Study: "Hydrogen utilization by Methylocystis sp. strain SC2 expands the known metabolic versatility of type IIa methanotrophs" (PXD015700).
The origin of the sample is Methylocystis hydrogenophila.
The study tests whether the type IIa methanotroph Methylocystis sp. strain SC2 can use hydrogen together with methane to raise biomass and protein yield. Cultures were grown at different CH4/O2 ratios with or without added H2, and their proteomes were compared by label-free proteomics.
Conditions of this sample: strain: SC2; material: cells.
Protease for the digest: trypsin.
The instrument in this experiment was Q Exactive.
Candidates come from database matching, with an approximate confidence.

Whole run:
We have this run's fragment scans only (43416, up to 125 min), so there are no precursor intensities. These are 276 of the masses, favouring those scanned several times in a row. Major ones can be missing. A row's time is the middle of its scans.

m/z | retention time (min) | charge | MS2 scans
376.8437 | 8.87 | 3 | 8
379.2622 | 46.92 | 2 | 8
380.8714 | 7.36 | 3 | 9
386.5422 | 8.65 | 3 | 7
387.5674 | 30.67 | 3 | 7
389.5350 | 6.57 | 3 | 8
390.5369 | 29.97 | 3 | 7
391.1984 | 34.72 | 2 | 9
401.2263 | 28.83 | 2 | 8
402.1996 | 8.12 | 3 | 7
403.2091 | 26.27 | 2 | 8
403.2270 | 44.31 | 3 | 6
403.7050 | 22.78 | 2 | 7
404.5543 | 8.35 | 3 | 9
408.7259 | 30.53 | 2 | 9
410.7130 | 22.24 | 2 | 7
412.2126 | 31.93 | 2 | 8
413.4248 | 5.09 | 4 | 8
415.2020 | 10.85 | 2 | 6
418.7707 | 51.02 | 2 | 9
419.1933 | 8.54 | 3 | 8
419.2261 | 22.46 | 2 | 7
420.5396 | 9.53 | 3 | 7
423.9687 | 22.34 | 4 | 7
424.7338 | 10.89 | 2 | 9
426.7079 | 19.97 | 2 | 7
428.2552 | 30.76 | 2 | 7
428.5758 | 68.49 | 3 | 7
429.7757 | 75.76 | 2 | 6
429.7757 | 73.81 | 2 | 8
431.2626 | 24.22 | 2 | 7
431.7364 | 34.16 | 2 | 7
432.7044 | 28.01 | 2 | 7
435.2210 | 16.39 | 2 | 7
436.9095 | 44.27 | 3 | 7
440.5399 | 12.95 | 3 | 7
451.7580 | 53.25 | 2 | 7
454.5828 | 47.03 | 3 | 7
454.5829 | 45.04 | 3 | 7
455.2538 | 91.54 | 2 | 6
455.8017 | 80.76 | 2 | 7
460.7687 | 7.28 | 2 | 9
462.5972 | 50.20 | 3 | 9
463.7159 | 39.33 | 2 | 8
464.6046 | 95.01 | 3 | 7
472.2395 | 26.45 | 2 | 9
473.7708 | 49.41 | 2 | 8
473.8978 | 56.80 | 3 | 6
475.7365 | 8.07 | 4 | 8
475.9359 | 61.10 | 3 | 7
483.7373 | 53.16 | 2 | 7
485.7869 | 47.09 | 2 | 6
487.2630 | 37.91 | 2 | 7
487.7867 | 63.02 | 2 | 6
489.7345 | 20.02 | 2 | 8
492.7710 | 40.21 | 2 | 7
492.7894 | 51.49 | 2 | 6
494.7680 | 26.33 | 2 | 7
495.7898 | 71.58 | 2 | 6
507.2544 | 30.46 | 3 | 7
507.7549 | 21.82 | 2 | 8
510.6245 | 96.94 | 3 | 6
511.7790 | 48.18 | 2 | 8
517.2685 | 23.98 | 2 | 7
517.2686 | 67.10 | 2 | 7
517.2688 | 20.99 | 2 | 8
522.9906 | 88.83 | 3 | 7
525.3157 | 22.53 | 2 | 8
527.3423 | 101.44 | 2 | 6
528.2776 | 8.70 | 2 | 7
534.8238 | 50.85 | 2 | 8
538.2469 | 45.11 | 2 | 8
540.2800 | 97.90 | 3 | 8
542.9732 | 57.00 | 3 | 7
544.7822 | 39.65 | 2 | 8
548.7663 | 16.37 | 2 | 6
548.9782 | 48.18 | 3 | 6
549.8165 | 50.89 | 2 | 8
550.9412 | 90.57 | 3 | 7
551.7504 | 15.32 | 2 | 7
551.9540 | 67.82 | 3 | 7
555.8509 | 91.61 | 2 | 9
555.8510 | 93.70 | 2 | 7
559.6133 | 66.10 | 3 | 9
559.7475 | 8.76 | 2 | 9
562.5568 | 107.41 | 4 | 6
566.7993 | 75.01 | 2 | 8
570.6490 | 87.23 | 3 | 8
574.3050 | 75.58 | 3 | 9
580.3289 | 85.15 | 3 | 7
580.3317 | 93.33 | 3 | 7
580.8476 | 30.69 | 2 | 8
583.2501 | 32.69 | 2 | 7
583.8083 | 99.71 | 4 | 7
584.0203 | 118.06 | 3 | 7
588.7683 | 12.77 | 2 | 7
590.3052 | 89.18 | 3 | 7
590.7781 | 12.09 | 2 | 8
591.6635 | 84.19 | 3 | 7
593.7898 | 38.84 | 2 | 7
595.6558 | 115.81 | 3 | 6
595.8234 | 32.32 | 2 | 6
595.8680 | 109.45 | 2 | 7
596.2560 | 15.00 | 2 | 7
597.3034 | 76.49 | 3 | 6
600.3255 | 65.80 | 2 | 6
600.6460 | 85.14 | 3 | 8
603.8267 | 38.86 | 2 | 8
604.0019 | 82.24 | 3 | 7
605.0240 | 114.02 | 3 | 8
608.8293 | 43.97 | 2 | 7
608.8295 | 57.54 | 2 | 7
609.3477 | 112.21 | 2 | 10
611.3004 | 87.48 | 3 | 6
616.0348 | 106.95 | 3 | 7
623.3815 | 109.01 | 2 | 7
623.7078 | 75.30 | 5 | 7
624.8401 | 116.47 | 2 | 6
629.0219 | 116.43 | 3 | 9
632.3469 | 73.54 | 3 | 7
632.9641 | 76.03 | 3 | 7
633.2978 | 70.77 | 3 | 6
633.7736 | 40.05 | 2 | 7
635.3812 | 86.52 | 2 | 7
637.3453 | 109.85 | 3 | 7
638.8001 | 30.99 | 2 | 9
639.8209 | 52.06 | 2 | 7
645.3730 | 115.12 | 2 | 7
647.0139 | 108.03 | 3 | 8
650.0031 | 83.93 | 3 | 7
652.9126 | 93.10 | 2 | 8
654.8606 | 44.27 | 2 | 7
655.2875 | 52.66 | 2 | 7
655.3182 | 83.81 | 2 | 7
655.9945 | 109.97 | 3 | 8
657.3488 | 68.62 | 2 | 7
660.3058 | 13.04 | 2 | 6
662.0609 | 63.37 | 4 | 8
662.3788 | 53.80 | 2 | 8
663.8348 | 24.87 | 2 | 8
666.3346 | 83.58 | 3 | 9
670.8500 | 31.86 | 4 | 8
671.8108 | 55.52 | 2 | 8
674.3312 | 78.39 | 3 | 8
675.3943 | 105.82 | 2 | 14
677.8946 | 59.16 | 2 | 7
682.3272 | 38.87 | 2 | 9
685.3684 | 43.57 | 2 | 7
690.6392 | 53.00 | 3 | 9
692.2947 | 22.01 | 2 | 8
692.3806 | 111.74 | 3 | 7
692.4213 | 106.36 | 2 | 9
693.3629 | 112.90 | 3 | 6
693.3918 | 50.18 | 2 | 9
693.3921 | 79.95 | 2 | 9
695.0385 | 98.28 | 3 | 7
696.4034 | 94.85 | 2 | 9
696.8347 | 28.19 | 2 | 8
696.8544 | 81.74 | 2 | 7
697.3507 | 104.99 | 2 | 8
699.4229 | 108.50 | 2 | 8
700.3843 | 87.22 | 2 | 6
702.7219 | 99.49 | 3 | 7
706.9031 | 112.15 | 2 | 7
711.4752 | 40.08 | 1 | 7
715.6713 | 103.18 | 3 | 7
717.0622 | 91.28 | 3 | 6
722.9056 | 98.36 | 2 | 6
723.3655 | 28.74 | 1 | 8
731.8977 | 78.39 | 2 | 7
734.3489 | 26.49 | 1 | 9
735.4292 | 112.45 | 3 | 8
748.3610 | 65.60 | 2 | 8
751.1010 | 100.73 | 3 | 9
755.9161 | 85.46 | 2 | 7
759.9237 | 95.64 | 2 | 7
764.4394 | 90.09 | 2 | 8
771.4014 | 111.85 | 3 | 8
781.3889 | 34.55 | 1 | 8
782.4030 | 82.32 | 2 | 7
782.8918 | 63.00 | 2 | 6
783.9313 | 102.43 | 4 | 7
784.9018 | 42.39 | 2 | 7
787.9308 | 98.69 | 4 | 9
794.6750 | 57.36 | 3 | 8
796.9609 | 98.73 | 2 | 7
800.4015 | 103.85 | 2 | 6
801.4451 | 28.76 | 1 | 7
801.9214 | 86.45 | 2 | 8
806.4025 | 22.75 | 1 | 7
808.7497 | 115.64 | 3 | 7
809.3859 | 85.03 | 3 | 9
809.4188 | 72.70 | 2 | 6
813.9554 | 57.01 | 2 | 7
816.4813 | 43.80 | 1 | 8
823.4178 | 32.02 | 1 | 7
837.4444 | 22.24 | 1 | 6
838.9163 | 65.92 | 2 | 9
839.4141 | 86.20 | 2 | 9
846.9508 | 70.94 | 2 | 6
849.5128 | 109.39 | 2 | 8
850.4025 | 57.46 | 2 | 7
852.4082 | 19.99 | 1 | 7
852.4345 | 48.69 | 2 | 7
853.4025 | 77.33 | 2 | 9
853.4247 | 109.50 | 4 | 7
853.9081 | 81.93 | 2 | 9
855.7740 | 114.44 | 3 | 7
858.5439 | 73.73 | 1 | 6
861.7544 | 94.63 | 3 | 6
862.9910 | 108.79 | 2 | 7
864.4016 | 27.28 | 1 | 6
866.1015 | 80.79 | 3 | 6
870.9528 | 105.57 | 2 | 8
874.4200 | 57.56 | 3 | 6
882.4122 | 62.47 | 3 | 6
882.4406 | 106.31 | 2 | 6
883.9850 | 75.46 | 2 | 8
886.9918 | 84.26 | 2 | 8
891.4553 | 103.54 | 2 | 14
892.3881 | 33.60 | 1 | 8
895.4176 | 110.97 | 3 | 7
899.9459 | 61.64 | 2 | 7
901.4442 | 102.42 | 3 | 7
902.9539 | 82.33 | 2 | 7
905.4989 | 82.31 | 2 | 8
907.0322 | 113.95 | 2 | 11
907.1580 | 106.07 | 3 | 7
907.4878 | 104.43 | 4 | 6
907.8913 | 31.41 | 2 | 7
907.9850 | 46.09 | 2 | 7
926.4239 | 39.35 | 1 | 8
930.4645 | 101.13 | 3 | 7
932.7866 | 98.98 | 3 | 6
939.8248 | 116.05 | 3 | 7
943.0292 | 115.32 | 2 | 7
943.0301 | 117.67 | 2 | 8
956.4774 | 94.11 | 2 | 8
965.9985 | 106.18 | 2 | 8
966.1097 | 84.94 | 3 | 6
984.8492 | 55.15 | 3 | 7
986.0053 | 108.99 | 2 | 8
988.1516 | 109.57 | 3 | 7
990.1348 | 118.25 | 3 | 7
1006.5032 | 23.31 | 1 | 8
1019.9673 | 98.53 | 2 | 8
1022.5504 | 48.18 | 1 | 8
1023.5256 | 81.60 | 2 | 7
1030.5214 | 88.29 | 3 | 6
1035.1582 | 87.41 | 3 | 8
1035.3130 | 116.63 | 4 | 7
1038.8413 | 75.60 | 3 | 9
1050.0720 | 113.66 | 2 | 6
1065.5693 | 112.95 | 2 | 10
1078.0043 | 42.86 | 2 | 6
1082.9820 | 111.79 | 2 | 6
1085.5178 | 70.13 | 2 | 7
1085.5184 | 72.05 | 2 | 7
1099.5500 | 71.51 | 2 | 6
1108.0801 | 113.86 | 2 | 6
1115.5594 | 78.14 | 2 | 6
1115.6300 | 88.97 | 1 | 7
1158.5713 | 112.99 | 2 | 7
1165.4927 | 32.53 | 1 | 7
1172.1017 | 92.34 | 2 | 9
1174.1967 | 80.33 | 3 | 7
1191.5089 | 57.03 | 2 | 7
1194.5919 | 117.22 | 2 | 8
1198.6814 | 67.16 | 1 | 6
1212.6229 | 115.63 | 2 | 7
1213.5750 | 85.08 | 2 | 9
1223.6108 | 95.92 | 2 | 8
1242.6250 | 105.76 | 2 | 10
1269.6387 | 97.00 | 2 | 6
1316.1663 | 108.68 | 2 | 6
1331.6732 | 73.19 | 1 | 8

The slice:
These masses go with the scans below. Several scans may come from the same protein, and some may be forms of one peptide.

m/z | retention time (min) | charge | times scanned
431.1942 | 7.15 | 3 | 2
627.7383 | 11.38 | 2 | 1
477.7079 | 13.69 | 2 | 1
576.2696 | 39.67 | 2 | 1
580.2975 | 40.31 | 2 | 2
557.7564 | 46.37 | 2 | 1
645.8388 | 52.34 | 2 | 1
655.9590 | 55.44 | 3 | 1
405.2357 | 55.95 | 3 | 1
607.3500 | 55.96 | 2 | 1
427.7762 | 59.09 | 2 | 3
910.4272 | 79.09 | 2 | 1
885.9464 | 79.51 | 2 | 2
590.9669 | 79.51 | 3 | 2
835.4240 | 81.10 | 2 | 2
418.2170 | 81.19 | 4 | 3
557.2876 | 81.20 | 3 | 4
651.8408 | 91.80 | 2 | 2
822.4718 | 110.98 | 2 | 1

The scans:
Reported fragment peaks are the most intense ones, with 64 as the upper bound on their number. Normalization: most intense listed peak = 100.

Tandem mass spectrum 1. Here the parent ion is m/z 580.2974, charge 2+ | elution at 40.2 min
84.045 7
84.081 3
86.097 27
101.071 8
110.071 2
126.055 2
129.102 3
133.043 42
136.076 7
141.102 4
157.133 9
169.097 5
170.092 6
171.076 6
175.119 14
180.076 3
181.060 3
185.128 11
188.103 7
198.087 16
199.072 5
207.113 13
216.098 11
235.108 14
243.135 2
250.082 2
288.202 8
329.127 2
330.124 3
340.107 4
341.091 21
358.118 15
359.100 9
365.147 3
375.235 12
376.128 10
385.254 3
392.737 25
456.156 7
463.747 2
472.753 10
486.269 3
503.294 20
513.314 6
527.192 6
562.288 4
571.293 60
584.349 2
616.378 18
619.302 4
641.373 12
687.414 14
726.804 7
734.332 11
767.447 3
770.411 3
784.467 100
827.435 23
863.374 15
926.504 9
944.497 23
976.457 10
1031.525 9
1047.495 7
Putative peptide: QSC[Carbamidomethyl]PALQSIR - very high
Explained peaks: 84.05: immonium Q-NH3, 86.10: immonium L/I, 101.07: a(1), 133.04: immonium C(cam), 141.10: int(PA-CO), 169.10: int(PA), 175.12: y(1), 188.10: a(2), 198.09: b(2)-H2O, 199.07: b(2)-NH3, 216.10: b(2), 288.20: y(2), 329.13: int(C[Carbamidomethyl]PA), 358.12: b(3)-H2O, 359.10: b(3)-NH3, 375.24: y(3), 376.13: b(3), 392.74: y(7)^2, 456.16: b(4)-NH3, 463.75: y(8)-H2O^2, 472.75: y(8)^2, 486.27: y(4)-NH3, 503.29: y(4), 527.19: b(5)-NH3, 571.29: precursor-H2O^2, 616.38: y(5), 687.41: y(6), 767.45: y(7)-NH3, 784.47: y(7), 944.50: y(8), 1031.53: y(9)
Probably co-isolated: IAIEDSEVER [z=2] - 185.13: b(2), 619.30: y(5), 734.33: y(6), 863.37: y(7), 976.46: y(8), 1047.50: y(9)

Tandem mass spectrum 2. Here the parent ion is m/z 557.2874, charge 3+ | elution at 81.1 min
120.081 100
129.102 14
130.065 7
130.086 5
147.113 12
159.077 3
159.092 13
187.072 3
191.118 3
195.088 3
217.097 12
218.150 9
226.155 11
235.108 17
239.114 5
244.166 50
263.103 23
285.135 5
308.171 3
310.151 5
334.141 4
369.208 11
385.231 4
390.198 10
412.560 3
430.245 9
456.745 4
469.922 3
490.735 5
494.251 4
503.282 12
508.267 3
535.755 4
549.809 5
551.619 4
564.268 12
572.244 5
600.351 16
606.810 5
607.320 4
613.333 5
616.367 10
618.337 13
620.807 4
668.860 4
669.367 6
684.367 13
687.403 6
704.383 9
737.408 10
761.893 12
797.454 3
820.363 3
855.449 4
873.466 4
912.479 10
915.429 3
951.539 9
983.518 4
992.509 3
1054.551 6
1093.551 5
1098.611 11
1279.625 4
Putative peptide: FDATHFTLHGLWPK - very high
Explained peaks: 120.08: immonium F, 129.10: y(1)-H2O, 130.09: y(1)-NH3, 147.11: y(1), 159.08: int(DA-CO), 159.09: immonium W, 187.07: int(DA), 195.09: int(HG), 226.16: y(2)-H2O, 235.11: a(2), 239.11: int(TH), 244.17: y(2), 263.10: b(2), 285.14: int(HF), 308.17: int(LHG), 310.15: int(ATH), 334.14: b(3), 369.21: y(6)^2, 430.25: y(3), 469.92: y(12)^3, 494.25: int(HGLW), 508.27: y(13)^3, 535.76: b(9)^2, 549.81: y(9)^2, 564.27: b(10)^2, 572.24: b(5), 600.35: y(5), 618.34: y(10)^2, 620.81: b(11)^2, 668.86: y(11)^2, 669.37: y(11)^2 iso1, 704.38: y(12)^2, 737.41: y(6), 761.89: y(13)^2, 820.36: b(7), 915.43: b(8)-H2O, 951.54: y(8), 1098.61: y(9)

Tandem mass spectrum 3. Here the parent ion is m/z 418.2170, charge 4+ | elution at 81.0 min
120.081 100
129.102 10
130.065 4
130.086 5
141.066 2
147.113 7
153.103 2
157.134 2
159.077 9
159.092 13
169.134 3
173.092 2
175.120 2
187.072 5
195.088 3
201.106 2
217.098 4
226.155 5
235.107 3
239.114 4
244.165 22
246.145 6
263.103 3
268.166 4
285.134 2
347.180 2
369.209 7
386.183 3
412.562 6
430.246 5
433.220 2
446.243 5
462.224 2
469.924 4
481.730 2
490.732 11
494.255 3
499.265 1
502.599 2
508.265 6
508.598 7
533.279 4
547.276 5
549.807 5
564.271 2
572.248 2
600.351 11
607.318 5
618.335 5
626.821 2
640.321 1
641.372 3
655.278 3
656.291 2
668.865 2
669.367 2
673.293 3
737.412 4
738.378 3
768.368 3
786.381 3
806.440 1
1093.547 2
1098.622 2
Same neutral mass as scan 2, at another charge and at about the same time. The peaks in common include that scan's y(6), y(6)^2, y(9), y(9)^2, y(10)^2, y(11)^2, y(12)^3 and y(13)^3.
Putative peptide: FDATHFTLHGLWPK - very high
Explained peaks: 120.08: immonium F, 129.10: y(1)-H2O, 130.09: y(1)-NH3, 147.11: y(1), 159.08: int(DA-CO), 159.09: immonium W, 173.09: int(AT), 187.07: int(DA), 195.09: int(HG), 226.16: y(2)-H2O, 235.11: a(2), 239.11: int(TH), 244.17: y(2), 263.10: b(2), 285.13: int(HF), 369.21: y(6)^2, 386.18: int(THF), 412.56: y(10)^3, 430.25: y(3), 446.24: y(11)^3, 469.92: y(12)^3, 494.26: int(HGLW), 499.27: int(HFTL), 508.27: y(13)^3, 508.60: y(13)^3 iso1, 549.81: y(9)^2, 564.27: b(10)^2, 572.25: b(5), 600.35: y(5), 618.34: y(10)^2, 668.87: y(11)^2, 669.37: y(11)^2 iso1, 737.41: y(6), 1098.62: y(9)

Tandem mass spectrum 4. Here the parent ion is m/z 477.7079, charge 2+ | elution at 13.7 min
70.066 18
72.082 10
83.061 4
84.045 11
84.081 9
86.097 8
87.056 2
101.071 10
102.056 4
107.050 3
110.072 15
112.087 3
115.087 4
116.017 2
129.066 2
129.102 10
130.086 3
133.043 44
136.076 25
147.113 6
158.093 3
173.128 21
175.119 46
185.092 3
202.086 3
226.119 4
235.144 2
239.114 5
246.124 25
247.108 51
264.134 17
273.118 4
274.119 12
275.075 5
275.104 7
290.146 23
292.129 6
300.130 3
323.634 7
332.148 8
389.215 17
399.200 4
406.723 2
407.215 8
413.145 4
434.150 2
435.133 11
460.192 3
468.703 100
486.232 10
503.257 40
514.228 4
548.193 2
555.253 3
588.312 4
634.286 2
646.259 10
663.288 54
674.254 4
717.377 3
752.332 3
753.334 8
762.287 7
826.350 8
Putative peptide: QYC[Carbamidomethyl]NVDR - very high
Explained peaks: 72.08: immonium V, 84.05: immonium Q-NH3, 87.06: immonium N, 101.07: a(1), 112.09: immonium R-NH3, 133.04: immonium C(cam), 136.08: immonium Y, 158.09: y(1)-NH3, 175.12: y(1), 264.13: a(2), 273.12: y(2)-NH3, 274.12: b(2)-H2O, 275.10: b(2)-NH3, 290.15: y(2), 292.13: b(2), 323.63: y(5)-NH3^2, 332.15: y(5)^2, 389.22: y(3), 434.15: b(3)-H2O, 435.13: b(3)-NH3, 468.70: precursor-H2O^2, 486.23: y(4)-NH3, 503.26: y(4), 548.19: b(4)-H2O, 646.26: y(5)-NH3, 663.29: y(5), 762.29: b(6)-H2O, 826.35: y(6)

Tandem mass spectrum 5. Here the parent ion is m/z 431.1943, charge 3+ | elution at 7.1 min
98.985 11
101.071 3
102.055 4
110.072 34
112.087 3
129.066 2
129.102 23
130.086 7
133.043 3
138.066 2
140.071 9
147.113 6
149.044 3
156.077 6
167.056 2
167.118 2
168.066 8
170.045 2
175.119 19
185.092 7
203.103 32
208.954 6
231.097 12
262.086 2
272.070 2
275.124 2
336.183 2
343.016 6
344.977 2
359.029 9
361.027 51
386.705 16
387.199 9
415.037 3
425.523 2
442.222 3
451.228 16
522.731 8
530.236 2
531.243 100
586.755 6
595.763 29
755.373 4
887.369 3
Putative peptide: TEC[Carbamidomethyl]ETQRPDR - very high
Explained peaks: 101.07: immonium Q, 102.06: immonium E, 112.09: immonium R-NH3, 133.04: immonium C(cam), 175.12: y(1), 203.10: a(2), 231.10: b(2), 336.18: y(5)^2, 386.71: y(6)^2, 387.20: y(3), 425.52: precursor-NH3^3, 442.22: y(7)-H2O^2, 451.23: y(7)^2, 522.73: y(8)-NH3^2, 531.24: y(8)^2, 586.76: y(9)-H2O^2, 595.76: y(9)^2, 755.37: y(6)-NH3, 887.37: b(7)-H2O

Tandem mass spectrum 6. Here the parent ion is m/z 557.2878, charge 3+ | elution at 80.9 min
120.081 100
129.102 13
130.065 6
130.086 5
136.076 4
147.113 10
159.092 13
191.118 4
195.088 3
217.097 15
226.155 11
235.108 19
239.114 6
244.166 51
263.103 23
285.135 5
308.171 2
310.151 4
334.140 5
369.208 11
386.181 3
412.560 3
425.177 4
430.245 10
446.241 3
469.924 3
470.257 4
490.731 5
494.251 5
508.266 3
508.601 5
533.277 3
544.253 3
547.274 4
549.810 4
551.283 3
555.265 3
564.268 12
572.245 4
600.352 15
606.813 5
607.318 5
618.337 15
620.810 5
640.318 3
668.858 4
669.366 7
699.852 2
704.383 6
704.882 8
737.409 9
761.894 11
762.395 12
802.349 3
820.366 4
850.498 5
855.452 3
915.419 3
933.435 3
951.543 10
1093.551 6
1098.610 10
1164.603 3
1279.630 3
The same precursor as scan 2 and at about the same time. The peaks in common include that scan's y(9), y(9)^2, y(10)^2, y(11)^2, y(12)^2, y(12)^3, y(13)^2 and y(13)^3.
Putative peptide: FDATHFTLHGLWPK - very high
Explained peaks: 120.08: immonium F, 129.10: y(1)-H2O, 130.09: y(1)-NH3, 147.11: y(1), 159.09: immonium W, 195.09: int(HG), 226.16: y(2)-H2O, 235.11: a(2), 239.11: int(TH), 244.17: y(2), 263.10: b(2), 285.14: int(HF), 308.17: int(LHG), 310.15: int(ATH), 334.14: b(3), 369.21: y(6)^2, 386.18: int(THF), 425.18: int(DATH), 430.25: y(3), 446.24: y(11)^3, 469.92: y(12)^3, 470.26: y(12)^3 iso1, 494.25: int(HGLW), 508.27: y(13)^3, 508.60: y(13)^3 iso1, 544.25: a(5), 549.81: y(9)^2, 551.28: precursor-H2O^3, 555.27: b(10)-H2O^2, 564.27: b(10)^2, 572.25: b(5), 600.35: y(5), 618.34: y(10)^2, 620.81: b(11)^2, 668.86: y(11)^2, 704.38: y(12)^2, 704.88: y(12)^2 iso1, 737.41: y(6), 761.89: y(13)^2, 762.40: y(13)^2 iso1, 802.35: b(7)-H2O, 820.37: b(7), 850.50: y(7), 951.54: y(8), 1098.61: y(9)

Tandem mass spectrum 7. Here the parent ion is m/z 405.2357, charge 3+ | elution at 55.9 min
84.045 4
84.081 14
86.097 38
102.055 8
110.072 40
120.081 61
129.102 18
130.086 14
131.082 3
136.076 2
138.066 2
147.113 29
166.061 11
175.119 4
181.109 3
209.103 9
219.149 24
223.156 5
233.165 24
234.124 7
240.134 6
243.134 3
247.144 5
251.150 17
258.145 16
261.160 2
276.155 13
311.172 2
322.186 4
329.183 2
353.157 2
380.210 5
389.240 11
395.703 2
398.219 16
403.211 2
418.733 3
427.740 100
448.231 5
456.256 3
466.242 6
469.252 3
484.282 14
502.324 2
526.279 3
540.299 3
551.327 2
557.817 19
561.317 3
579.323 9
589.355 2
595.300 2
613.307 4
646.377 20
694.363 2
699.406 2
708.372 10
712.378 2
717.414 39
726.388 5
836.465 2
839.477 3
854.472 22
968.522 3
Putative peptide: VFIHAGSILEK - very high
Explained peaks: 84.05: immonium E-H2O, 84.08: immonium K-NH3, 86.10: immonium L/I, 102.06: immonium E, 110.07: immonium H, 120.08: immonium F, 129.10: y(1)-H2O, 130.09: y(1)-NH3, 147.11: y(1), 181.11: int(HA-CO), 209.10: int(HA), 219.15: a(2), 223.16: int(IH-CO), 233.17: int(FI-CO), 243.13: int(LE), 247.14: b(2), 251.15: int(IH), 258.15: y(2)-H2O, 261.16: int(FI), 276.16: y(2), 322.19: int(IHA), 329.18: int(AGSI), 353.16: int(HAGS), 389.24: y(3), 398.22: int(FIH), 418.73: y(8)-H2O^2, 427.74: y(8)^2, 469.25: int(FIHA), 484.28: y(9)^2, 502.32: y(4), 557.82: y(10)^2, 589.36: y(5), 646.38: y(6), 694.36: b(7)-H2O, 699.41: y(7)-H2O, 712.38: b(7), 717.41: y(7), 836.47: y(8)-H2O, 854.47: y(8)

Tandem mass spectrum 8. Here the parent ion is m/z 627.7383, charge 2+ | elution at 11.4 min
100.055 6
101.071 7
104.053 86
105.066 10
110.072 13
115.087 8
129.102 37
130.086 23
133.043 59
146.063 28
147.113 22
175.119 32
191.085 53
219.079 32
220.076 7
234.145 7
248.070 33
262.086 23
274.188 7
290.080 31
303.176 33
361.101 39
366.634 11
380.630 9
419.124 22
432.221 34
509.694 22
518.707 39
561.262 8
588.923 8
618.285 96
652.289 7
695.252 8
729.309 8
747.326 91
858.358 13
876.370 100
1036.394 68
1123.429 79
Putative peptide: MSC[Carbamidomethyl]EEGEEQR - very high
Explained peaks: 101.07: immonium Q, 104.05: immonium M, 133.04: immonium C(cam), 175.12: y(1), 191.09: a(2), 219.08: b(2), 220.08: int(SC[Carbamidomethyl]-CO), 248.07: int(SC[Carbamidomethyl]), 262.09: int(C[Carbamidomethyl]E-CO), 290.08: int(C[Carbamidomethyl]E), 303.18: y(2), 361.10: b(3)-H2O, 419.12: int(C[Carbamidomethyl]EE), 432.22: y(3), 509.69: y(8)-H2O^2, 518.71: y(8)^2, 561.26: y(4), 618.29: y(5), 729.31: y(6)-H2O, 747.33: y(6), 858.36: y(7)-H2O, 876.37: y(7), 1036.39: y(8), 1123.43: y(9)

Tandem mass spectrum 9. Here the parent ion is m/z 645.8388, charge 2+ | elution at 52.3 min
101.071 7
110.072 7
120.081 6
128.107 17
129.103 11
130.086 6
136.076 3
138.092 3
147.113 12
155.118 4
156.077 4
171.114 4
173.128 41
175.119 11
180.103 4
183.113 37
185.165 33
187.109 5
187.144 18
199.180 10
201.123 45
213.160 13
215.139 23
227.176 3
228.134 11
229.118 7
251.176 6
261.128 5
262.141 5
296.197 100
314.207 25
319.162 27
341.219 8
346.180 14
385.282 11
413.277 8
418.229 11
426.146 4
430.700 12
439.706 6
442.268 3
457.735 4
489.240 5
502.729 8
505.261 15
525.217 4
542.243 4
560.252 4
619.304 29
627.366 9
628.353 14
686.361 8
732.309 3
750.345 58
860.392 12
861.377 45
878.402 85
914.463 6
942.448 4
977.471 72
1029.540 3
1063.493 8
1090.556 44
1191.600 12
Putative peptide: VTLVQMNSVGDK - very high
Explained peaks: 101.07: immonium Q, 129.10: y(1)-H2O, 130.09: y(1)-NH3, 147.11: y(1), 173.13: a(2), 183.11: b(2)-H2O, 185.17: int(LV-CO), 187.11: int(SV), 187.14: int(TL-CO), 201.12: b(2), 213.16: int(LV), 215.14: int(TL), 228.13: int(VQ), 262.14: y(2), 296.20: b(3)-H2O, 314.21: b(3), 319.16: y(3), 341.22: int(LVQ), 385.28: a(4), 413.28: b(4), 418.23: y(4), 430.70: y(8)-H2O^2, 439.71: y(8)^2, 442.27: int(TLVQ), 489.24: y(9)^2, 505.26: y(5), 619.30: y(6), 750.35: y(7), 860.39: y(8)-H2O, 861.38: y(8)-NH3, 878.40: y(8), 977.47: y(9), 1029.54: b(10), 1090.56: y(10), 1191.60: y(11)

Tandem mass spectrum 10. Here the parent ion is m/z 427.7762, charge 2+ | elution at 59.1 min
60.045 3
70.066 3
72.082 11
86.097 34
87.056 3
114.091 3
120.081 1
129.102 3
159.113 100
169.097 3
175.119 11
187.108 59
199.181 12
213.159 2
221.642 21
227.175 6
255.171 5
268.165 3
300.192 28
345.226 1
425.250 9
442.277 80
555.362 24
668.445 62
Putative peptide: unidentified

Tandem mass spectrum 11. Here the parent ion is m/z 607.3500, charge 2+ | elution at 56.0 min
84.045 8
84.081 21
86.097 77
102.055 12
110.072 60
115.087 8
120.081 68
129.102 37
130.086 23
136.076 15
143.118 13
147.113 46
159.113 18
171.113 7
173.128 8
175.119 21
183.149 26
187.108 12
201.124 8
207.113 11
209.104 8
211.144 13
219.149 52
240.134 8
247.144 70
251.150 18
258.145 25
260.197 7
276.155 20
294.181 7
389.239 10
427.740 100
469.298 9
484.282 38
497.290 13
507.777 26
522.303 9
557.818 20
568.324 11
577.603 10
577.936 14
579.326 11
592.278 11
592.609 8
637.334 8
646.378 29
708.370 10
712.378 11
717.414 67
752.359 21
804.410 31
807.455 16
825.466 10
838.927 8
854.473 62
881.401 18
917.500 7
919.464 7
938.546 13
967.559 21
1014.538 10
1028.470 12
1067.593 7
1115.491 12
Same neutral mass as scan 7, at another charge and at about the same time. Shared peaks include that scan's y(2), y(3), y(6), y(7), y(8), y(8)^2, y(9)^2 and y(10)^2.
Putative peptide: VFIHAGSILEK - very high
Explained peaks: 84.05: immonium E-H2O, 84.08: immonium K-NH3, 86.10: immonium L/I, 102.06: immonium E, 110.07: immonium H, 120.08: immonium F, 129.10: y(1)-H2O, 130.09: y(1)-NH3, 147.11: y(1), 173.13: int(SI-CO), 201.12: int(SI), 209.10: int(HA), 219.15: a(2), 247.14: b(2), 251.15: int(IH), 258.15: y(2)-H2O, 276.16: y(2), 389.24: y(3), 427.74: y(8)^2, 484.28: y(9)^2, 497.29: b(4), 557.82: y(10)^2, 568.32: b(5), 646.38: y(6), 712.38: b(7), 717.41: y(7), 807.46: b(8)-H2O, 825.47: b(8), 854.47: y(8), 938.55: b(9), 967.56: y(9), 1067.59: b(10)

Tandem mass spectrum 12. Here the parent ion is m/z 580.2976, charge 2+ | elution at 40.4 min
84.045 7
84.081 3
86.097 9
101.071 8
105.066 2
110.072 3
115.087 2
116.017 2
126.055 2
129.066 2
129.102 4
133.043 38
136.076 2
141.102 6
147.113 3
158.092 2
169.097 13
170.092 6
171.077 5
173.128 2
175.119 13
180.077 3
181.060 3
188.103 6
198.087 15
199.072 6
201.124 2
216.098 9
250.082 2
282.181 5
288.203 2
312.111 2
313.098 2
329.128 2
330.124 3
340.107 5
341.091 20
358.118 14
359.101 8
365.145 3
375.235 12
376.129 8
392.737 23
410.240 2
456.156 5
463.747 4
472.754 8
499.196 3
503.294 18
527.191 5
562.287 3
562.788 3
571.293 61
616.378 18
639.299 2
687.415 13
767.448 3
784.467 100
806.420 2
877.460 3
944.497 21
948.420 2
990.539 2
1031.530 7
The same precursor as scan 1 and at about the same time. Shared peaks include that scan's y(4), y(5), y(6), y(7), y(7)^2, y(8), y(8)^2 and y(9).
Putative peptide: QSC[Carbamidomethyl]PALQSIR - very high
Explained peaks: 84.05: immonium Q-NH3, 86.10: immonium L/I, 101.07: a(1), 133.04: immonium C(cam), 141.10: int(PA-CO), 158.09: y(1)-NH3, 169.10: int(PA), 173.13: int(SI-CO), 175.12: y(1), 188.10: a(2), 198.09: b(2)-H2O, 199.07: b(2)-NH3, 201.12: int(SI), 216.10: b(2), 282.18: int(PAL), 288.20: y(2), 329.13: int(C[Carbamidomethyl]PA), 358.12: b(3)-H2O, 359.10: b(3)-NH3, 375.24: y(3), 376.13: b(3), 392.74: y(7)^2, 410.24: int(PALQ), 456.16: b(4)-NH3, 463.75: y(8)-H2O^2, 472.75: y(8)^2, 503.29: y(4), 527.19: b(5)-NH3, 571.29: precursor-H2O^2, 616.38: y(5), 687.42: y(6), 767.45: y(7)-NH3, 784.47: y(7), 944.50: y(8), 1031.53: y(9)

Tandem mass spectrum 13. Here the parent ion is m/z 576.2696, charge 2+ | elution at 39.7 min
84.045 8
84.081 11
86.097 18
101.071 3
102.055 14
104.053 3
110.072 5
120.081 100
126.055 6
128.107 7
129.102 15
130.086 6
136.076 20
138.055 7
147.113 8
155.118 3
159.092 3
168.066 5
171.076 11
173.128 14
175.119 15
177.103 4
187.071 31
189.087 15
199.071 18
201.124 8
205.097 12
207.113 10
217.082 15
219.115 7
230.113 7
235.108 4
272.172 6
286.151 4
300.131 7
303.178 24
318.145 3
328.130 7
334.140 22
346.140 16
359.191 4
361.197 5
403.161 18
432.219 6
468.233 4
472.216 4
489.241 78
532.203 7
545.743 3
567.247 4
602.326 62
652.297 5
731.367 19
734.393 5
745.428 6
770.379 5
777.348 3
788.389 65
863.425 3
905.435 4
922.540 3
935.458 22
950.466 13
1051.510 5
Putative peptide: ESFGEIGEQR - very high
Explained peaks: 84.05: immonium E-H2O, 86.10: immonium L/I, 101.07: immonium Q, 102.06: a(1), 120.08: immonium F, 175.12: y(1), 177.10: int(FG-CO), 187.07: int(GE), 189.09: a(2), 199.07: b(2)-H2O, 205.10: int(FG), 207.11: int(SF-CO), 217.08: b(2), 235.11: int(SF), 286.15: y(2)-NH3, 303.18: y(2), 334.14: int(FGE), 346.14: b(3)-H2O, 403.16: b(4)-H2O, 432.22: y(3), 468.23: y(8)^2, 472.22: y(4)-NH3, 489.24: y(4), 532.20: b(5)-H2O, 602.33: y(5), 731.37: y(6), 770.38: y(7)-H2O, 788.39: y(7), 935.46: y(8)

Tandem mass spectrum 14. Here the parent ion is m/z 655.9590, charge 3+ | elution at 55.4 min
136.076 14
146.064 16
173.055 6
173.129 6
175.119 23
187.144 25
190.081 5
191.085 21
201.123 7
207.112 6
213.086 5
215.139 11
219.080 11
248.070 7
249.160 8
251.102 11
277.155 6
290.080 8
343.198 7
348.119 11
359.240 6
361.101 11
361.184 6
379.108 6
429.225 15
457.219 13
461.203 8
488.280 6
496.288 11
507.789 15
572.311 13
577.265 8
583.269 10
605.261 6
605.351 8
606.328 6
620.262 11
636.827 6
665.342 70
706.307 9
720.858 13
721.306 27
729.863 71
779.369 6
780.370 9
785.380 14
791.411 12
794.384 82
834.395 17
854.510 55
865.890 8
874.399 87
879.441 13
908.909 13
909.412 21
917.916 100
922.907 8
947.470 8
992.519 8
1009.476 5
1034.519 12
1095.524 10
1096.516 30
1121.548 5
Compared with scan 8, the neutral mass is about 711.39 Da heavier. Recurring here: scan 8's b(2) and y(1). Moved by the same mass, divided by the ion's charge: that scan's y(8)^2 to 874.40 (y(14)^2 here).
Putative peptide: MSC[Carbamidomethyl]EEGEEQRIEELAR - very high
Explained peaks: 175.12: y(1), 191.09: a(2), 219.08: b(2), 248.07: int(SC[Carbamidomethyl]), 290.08: int(C[Carbamidomethyl]E), 359.24: y(3), 361.10: b(3)-H2O, 379.11: b(3), 488.28: y(4), 507.79: y(8)^2, 572.31: y(9)^2, 583.27: y(14)^3, 636.83: y(10)^2, 665.34: y(11)^2, 720.86: y(12)-H2O^2, 729.86: y(12)^2, 785.38: y(13)-H2O^2, 794.38: y(13)^2, 865.89: y(14)-NH3^2, 874.40: y(14)^2, 908.91: y(15)-H2O^2, 909.41: y(15)-H2O^2 iso1, 917.92: y(15)^2

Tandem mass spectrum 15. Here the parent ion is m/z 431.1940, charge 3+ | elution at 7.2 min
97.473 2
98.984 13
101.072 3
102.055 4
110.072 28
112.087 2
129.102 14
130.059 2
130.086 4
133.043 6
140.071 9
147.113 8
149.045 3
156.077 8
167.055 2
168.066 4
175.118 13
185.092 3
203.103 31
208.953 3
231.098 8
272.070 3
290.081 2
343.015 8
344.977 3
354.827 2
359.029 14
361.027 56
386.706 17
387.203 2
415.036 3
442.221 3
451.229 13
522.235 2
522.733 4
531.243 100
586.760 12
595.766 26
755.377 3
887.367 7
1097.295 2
The same precursor as scan 5 and at about the same time. Shared peaks include that scan's b(2), y(1), y(3), y(6)^2, y(7)^2, y(8)^2 and y(9)^2.
Putative peptide: TEC[Carbamidomethyl]ETQRPDR - very high
Explained peaks: 101.07: immonium Q, 102.06: immonium E, 112.09: immonium R-NH3, 133.04: immonium C(cam), 175.12: y(1), 203.10: a(2), 231.10: b(2), 272.07: int(EC[Carbamidomethyl]-H2O), 290.08: int(EC[Carbamidomethyl]), 386.71: y(6)^2, 387.20: y(3), 442.22: y(7)-H2O^2, 451.23: y(7)^2, 522.24: y(8)-H2O^2, 522.73: y(8)-NH3^2, 531.24: y(8)^2, 586.76: y(9)-H2O^2, 595.77: y(9)^2, 755.38: y(6)-NH3, 887.37: b(7)-H2O

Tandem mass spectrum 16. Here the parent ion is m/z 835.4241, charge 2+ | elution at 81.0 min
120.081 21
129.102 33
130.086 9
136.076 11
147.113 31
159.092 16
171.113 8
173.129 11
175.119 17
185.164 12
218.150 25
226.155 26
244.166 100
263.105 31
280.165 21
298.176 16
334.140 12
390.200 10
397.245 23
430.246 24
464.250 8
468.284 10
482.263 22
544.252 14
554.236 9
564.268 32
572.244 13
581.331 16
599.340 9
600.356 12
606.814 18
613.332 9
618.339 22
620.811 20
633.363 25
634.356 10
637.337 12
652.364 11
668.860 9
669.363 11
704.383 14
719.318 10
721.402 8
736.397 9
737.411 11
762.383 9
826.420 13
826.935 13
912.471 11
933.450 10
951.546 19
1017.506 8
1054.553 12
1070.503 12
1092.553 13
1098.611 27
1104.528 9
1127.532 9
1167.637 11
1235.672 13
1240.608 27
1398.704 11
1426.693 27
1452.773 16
Same neutral mass as scan 3, in a different charge state and at about the same time. The peaks in common include scan 3's y(1), y(2), y(3), y(5), y(6), y(9), y(10)^2 and y(11)^2.
Putative peptide: FDATHFTLHGLWPK - very high
Explained peaks: 120.08: immonium F, 129.10: y(1)-H2O, 130.09: y(1)-NH3, 147.11: y(1), 159.09: immonium W, 171.11: int(GL), 226.16: y(2)-H2O, 244.17: y(2), 263.11: b(2), 334.14: b(3), 430.25: y(3), 544.25: a(5), 554.24: b(5)-H2O, 564.27: b(10)^2, 572.24: b(5), 600.36: y(5), 618.34: y(10)^2, 620.81: b(11)^2, 668.86: y(11)^2, 669.36: y(11)^2 iso1, 704.38: y(12)^2, 719.32: b(6), 737.41: y(6), 762.38: b(13)^2, 826.42: precursor-H2O^2, 933.45: b(8), 951.55: y(8), 1070.50: b(9), 1098.61: y(9), 1127.53: b(10), 1235.67: y(10), 1240.61: b(11), 1398.70: a(12), 1426.69: b(12)

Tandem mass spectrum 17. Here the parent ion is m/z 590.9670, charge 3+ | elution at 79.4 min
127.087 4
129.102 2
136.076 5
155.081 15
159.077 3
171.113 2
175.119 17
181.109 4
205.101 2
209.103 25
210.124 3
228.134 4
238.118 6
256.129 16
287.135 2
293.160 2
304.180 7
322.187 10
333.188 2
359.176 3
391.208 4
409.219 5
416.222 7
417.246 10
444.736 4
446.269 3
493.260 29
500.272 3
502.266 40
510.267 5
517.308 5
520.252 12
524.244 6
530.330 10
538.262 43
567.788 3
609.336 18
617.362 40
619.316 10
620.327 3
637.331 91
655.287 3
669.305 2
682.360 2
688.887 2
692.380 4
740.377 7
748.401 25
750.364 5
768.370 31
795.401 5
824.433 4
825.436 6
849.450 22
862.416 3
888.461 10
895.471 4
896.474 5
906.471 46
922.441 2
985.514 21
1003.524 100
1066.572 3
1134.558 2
Putative peptide: HALSEVMPGTMSLLER - very high
Explained peaks: 127.09: int(PG-CO), 155.08: int(PG), 159.08: int(GT), 175.12: y(1), 181.11: a(2), 209.10: b(2), 238.12: int(PGT-H2O), 256.13: int(PGT), 287.14: y(2)-NH3, 304.18: b(3)-H2O, 322.19: b(3), 391.21: b(4)-H2O, 409.22: b(4), 416.22: y(7)-H2O^2, 417.25: y(3), 444.74: y(8)-H2O^2, 493.26: y(9)-H2O^2, 502.27: y(9)^2, 510.27: a(5), 520.25: b(5)-H2O, 530.33: y(4), 538.26: b(5), 567.79: y(10)^2, 609.34: a(6), 617.36: y(5), 619.32: b(6)-H2O, 637.33: b(6), 740.38: a(7), 748.40: y(6), 750.36: b(7)-H2O, 768.37: b(7), 849.45: y(7), 888.46: y(8)-H2O, 906.47: y(8), 922.44: b(9), 985.51: y(9)-H2O, 1003.52: y(9), 1134.56: y(10)

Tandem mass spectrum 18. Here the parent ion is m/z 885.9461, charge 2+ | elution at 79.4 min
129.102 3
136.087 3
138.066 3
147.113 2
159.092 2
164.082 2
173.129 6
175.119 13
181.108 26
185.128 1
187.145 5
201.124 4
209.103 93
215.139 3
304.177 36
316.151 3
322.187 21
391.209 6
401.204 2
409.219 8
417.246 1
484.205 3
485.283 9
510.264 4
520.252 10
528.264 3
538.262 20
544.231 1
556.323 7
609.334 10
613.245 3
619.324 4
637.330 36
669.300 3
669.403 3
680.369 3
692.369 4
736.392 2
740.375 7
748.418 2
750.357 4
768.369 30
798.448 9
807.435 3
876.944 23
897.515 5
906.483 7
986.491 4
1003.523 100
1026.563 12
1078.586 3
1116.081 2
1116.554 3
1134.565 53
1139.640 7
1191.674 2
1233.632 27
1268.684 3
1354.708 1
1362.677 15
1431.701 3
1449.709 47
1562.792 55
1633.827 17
The same neutral mass as scan 17, in a different charge state and at about the same time. Shared peaks include that scan's b(4), b(5), b(6), b(7), y(1), y(3), y(9) and y(10).
Putative peptide: HALSEVMPGTMSLLER - very high
Explained peaks: 173.13: int(LS-CO), 175.12: y(1), 181.11: a(2), 185.13: int(AL), 201.12: int(LS), 209.10: b(2), 304.18: b(3)-H2O, 316.15: int(SEV), 322.19: b(3), 391.21: b(4)-H2O, 401.20: int(ALSE), 409.22: b(4), 417.25: y(3), 510.26: a(5), 520.25: b(5)-H2O, 538.26: b(5), 609.33: a(6), 619.32: b(6)-H2O, 637.33: b(6), 740.38: a(7), 750.36: b(7)-H2O, 768.37: b(7), 876.94: precursor-H2O^2, 986.49: y(9)-NH3, 1003.52: y(9), 1116.55: y(10)-H2O, 1134.57: y(10), 1233.63: y(11), 1362.68: y(12), 1431.70: y(13)-H2O, 1449.71: y(13), 1562.79: y(14), 1633.83: y(15)

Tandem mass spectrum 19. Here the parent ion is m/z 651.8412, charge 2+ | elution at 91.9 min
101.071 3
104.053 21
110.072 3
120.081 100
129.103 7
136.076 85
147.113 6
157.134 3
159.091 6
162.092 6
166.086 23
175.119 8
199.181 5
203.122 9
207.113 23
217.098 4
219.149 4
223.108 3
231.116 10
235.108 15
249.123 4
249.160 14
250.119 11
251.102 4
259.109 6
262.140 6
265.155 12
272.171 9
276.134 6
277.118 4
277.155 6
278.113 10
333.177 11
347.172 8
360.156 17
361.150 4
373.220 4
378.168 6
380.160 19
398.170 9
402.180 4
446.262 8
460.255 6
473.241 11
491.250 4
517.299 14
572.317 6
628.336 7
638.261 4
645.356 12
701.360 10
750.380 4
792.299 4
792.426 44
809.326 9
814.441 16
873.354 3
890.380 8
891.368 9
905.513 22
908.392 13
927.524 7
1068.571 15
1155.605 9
Putative peptide: FSYLFQALADK - very high
Explained peaks: 101.07: immonium Q, 120.08: immonium F, 129.10: y(1)-H2O, 136.08: immonium Y, 147.11: y(1), 207.11: a(2), 217.10: b(2)-H2O, 223.11: int(SY-CO), 235.11: b(2), 249.16: int(YL-CO), 251.10: int(SY), 262.14: y(2), 276.13: int(FQ), 277.16: int(YL), 333.18: y(3), 347.17: int(FQA), 380.16: b(3)-H2O, 398.17: b(3), 446.26: y(4), 460.26: int(LFQA), 517.30: y(5), 628.34: y(6)-NH3, 645.36: y(6), 792.43: y(7), 905.51: y(8), 1068.57: y(9), 1155.61: y(10)

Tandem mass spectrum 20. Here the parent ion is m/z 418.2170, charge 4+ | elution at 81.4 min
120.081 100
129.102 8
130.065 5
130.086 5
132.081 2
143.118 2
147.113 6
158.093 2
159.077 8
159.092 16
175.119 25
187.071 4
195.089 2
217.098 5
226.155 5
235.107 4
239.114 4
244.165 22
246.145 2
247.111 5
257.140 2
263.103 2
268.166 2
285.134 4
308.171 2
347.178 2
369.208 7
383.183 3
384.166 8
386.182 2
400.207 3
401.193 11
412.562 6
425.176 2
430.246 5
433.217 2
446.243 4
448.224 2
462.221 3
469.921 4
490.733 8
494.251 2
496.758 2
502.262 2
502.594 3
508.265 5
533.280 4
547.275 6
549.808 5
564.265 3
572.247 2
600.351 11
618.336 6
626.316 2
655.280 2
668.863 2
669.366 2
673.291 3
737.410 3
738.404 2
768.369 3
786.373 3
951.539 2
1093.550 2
The same precursor as scan 3 and at about the same time. The peaks in common include scan 3's y(6)^2, y(9)^2, y(10)^2, y(10)^3, y(11)^2, y(11)^3, y(12)^3 and y(13)^3.
Putative peptide: FDATHFTLHGLWPK - very high
Explained peaks: 120.08: immonium F, 129.10: y(1)-H2O, 130.09: y(1)-NH3, 147.11: y(1), 159.08: int(DA-CO), 159.09: immonium W, 187.07: int(DA), 195.09: int(HG), 226.16: y(2)-H2O, 235.11: a(2), 239.11: int(TH), 244.17: y(2), 257.14: int(HF-CO), 263.10: b(2), 285.13: int(HF), 308.17: int(LHG), 369.21: y(6)^2, 386.18: int(THF), 412.56: y(10)^3, 425.18: int(DATH), 430.25: y(3), 446.24: y(11)^3, 469.92: y(12)^3, 494.25: int(HGLW), 508.27: y(13)^3, 549.81: y(9)^2, 564.27: b(10)^2, 572.25: b(5), 600.35: y(5), 618.34: y(10)^2, 668.86: y(11)^2, 669.37: y(11)^2 iso1, 737.41: y(6), 951.54: y(8)

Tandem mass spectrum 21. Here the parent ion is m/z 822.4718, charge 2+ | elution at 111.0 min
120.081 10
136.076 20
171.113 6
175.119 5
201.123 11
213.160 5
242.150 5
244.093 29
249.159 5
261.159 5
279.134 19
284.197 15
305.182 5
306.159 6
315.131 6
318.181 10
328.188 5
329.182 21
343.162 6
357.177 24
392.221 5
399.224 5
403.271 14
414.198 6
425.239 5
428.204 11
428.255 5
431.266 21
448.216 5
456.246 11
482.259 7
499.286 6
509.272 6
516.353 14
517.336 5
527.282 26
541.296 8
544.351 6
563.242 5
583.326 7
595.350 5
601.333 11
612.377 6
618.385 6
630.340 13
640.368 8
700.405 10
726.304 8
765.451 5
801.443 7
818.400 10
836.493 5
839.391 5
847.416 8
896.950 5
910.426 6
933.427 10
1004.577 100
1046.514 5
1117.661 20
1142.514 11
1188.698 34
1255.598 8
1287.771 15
Putative peptide: GADIVALPAAFTLVTGK - very high
Explained peaks: 120.08: immonium F, 171.11: int(VA), 201.12: int(VT), 213.16: int(IV), 244.09: b(3), 284.20: int(IVA), 305.18: y(3), 328.19: int(DIV), 329.18: a(4), 357.18: b(4), 399.22: int(ADIV), 456.25: b(5), 499.29: a(6), 509.27: b(6)-H2O, 517.34: y(5), 527.28: b(6), 601.33: int(PAAFTL), 618.39: y(6), 640.37: b(7), 765.45: y(7), 836.49: y(8), 1004.58: y(10), 1117.66: y(11), 1188.70: y(12), 1287.77: y(13)

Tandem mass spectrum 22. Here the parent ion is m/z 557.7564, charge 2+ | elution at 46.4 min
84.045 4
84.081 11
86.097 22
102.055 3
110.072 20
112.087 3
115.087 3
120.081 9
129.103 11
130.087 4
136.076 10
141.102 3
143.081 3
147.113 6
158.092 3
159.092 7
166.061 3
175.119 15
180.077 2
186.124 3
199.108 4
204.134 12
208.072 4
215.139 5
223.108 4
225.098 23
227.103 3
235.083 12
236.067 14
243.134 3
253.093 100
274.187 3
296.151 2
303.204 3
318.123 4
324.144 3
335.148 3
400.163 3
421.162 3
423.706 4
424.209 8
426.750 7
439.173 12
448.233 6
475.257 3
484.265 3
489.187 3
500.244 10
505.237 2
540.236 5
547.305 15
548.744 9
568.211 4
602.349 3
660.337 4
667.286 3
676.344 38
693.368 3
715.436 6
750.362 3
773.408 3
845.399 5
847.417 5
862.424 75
Putative peptide: DHWEVLC[Carbamidomethyl]R - very high
Explained peaks: 84.05: immonium E-H2O, 86.10: immonium L/I, 102.06: immonium E, 110.07: immonium H, 112.09: immonium R-NH3, 158.09: y(1)-NH3, 159.09: immonium W, 175.12: y(1), 225.10: a(2), 235.08: b(2)-H2O, 253.09: b(2), 296.15: int(HW-CO), 318.12: y(2)-NH3, 324.14: int(HW), 335.15: y(2), 421.16: b(3)-H2O, 439.17: b(3), 448.23: y(3), 500.24: y(7)^2, 547.31: y(4), 568.21: b(4), 667.29: b(5), 676.34: y(5), 845.40: y(6)-NH3, 862.42: y(6)

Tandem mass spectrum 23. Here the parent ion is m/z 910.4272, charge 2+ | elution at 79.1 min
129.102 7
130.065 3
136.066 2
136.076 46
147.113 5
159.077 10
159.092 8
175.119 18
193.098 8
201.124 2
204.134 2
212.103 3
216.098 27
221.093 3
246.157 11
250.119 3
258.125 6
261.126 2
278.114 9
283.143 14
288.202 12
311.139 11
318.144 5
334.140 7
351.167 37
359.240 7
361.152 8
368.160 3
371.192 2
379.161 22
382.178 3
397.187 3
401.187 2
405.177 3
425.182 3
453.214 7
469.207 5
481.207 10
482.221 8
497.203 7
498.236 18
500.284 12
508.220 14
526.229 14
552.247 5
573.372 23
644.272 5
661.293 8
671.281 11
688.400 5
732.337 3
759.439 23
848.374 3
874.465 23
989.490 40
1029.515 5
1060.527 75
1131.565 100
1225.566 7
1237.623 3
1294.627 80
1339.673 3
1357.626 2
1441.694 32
Putative peptide: TGGYFYAADDADTLIAR - very high
Explained peaks: 136.08: immonium Y, 159.08: b(2), 175.12: y(1), 193.10: int(GY-CO), 216.10: b(3), 221.09: int(GY), 246.16: y(2), 278.11: int(GGY), 283.14: int(YF-CO), 311.14: int(YF), 351.17: a(4), 359.24: y(3), 361.15: b(4)-H2O, 368.16: int(GYF), 379.16: b(4), 382.18: int(FYA), 425.18: int(GGYF), 453.21: int(FYAA), 498.24: a(5), 508.22: b(5)-H2O, 526.23: b(5), 573.37: y(5), 671.28: b(6)-H2O, 688.40: y(6), 759.44: y(7), 874.47: y(8), 989.49: y(9), 1060.53: y(10), 1131.57: y(11), 1294.63: y(12), 1441.69: y(13)

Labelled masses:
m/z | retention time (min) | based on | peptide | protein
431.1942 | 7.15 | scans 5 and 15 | TEC[Carbamidomethyl]ETQRPDR | Ribonuclease T (A0ABX6EGC8)
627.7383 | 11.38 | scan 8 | MSC[Carbamidomethyl]EEGEEQR | Cell division protein ZapA (A0A3G8M977)
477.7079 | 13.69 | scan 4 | QYC[Carbamidomethyl]NVDR | Ribonuclease T (A0ABX6EGC8)
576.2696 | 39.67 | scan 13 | ESFGEIGEQR | Cell division protein ZapA (A0A3G8M977)
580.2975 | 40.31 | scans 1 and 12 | QSC[Carbamidomethyl]PALQSIR | Ribonuclease T (A0ABX6EGC8)
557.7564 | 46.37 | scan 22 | DHWEVLC[Carbamidomethyl]R | Carbon-nitrogen hydrolase family protein (A0A3G8M0C4)
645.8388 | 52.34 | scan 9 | VTLVQMNSVGDK | Carbon-nitrogen hydrolase family protein (A0A3G8M0C4)
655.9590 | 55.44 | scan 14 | MSC[Carbamidomethyl]EEGEEQRIEELAR | Cell division protein ZapA (A0A3G8M977)
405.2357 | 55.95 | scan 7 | VFIHAGSILEK | Carbon-nitrogen hydrolase family protein (A0A3G8M0C4)
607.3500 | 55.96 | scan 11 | VFIHAGSILEK | Carbon-nitrogen hydrolase family protein (A0A3G8M0C4)
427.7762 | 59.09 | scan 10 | unknown | -
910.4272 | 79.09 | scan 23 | TGGYFYAADDADTLIAR | Thioredoxin domain-containing protein (A0ABX6EGQ6)
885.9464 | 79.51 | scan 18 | HALSEVMPGTMSLLER | Ribonuclease T (A0ABX6EGC8)
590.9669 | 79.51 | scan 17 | HALSEVMPGTMSLLER | Ribonuclease T (A0ABX6EGC8)
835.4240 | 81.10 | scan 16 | FDATHFTLHGLWPK | Ribonuclease T (A0ABX6EGC8)
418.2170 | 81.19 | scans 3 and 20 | FDATHFTLHGLWPK | Ribonuclease T (A0ABX6EGC8)
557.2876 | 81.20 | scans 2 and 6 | FDATHFTLHGLWPK | Ribonuclease T (A0ABX6EGC8)
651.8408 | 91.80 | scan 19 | FSYLFQALADK | Carbon-nitrogen hydrolase family protein (A0A3G8M0C4)
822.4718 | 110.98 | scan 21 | GADIVALPAAFTLVTGK | Carbon-nitrogen hydrolase family protein (A0A3G8M0C4)

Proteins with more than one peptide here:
- Scans 1, 2, 3, 4, 5, 6, 12, 15, 16, 17, 18 and 20: 5 peptides of Ribonuclease T (F7D13_06295, A0ABX6EGC8, Methylocystis rosea). These scans cover residues 35-44, 145-168, 170-176 and 201-216 of its 338 residues.
- Scans 7, 9, 11, 19, 21 and 22: 5 peptides of Carbon-nitrogen hydrolase family protein (EHO51_00815, A0A3G8M0C4, Methylocystis rosea). These scans cover residues 3-14, 78-88 and 160-195 of its 274 residues.
- Scans 8, 13 and 14: 3 peptides of Cell division protein ZapA (EHO51_14065, A0A3G8M977, Methylocystis rosea). These scans cover residues 15-30 and 41-50 of its 131 residues.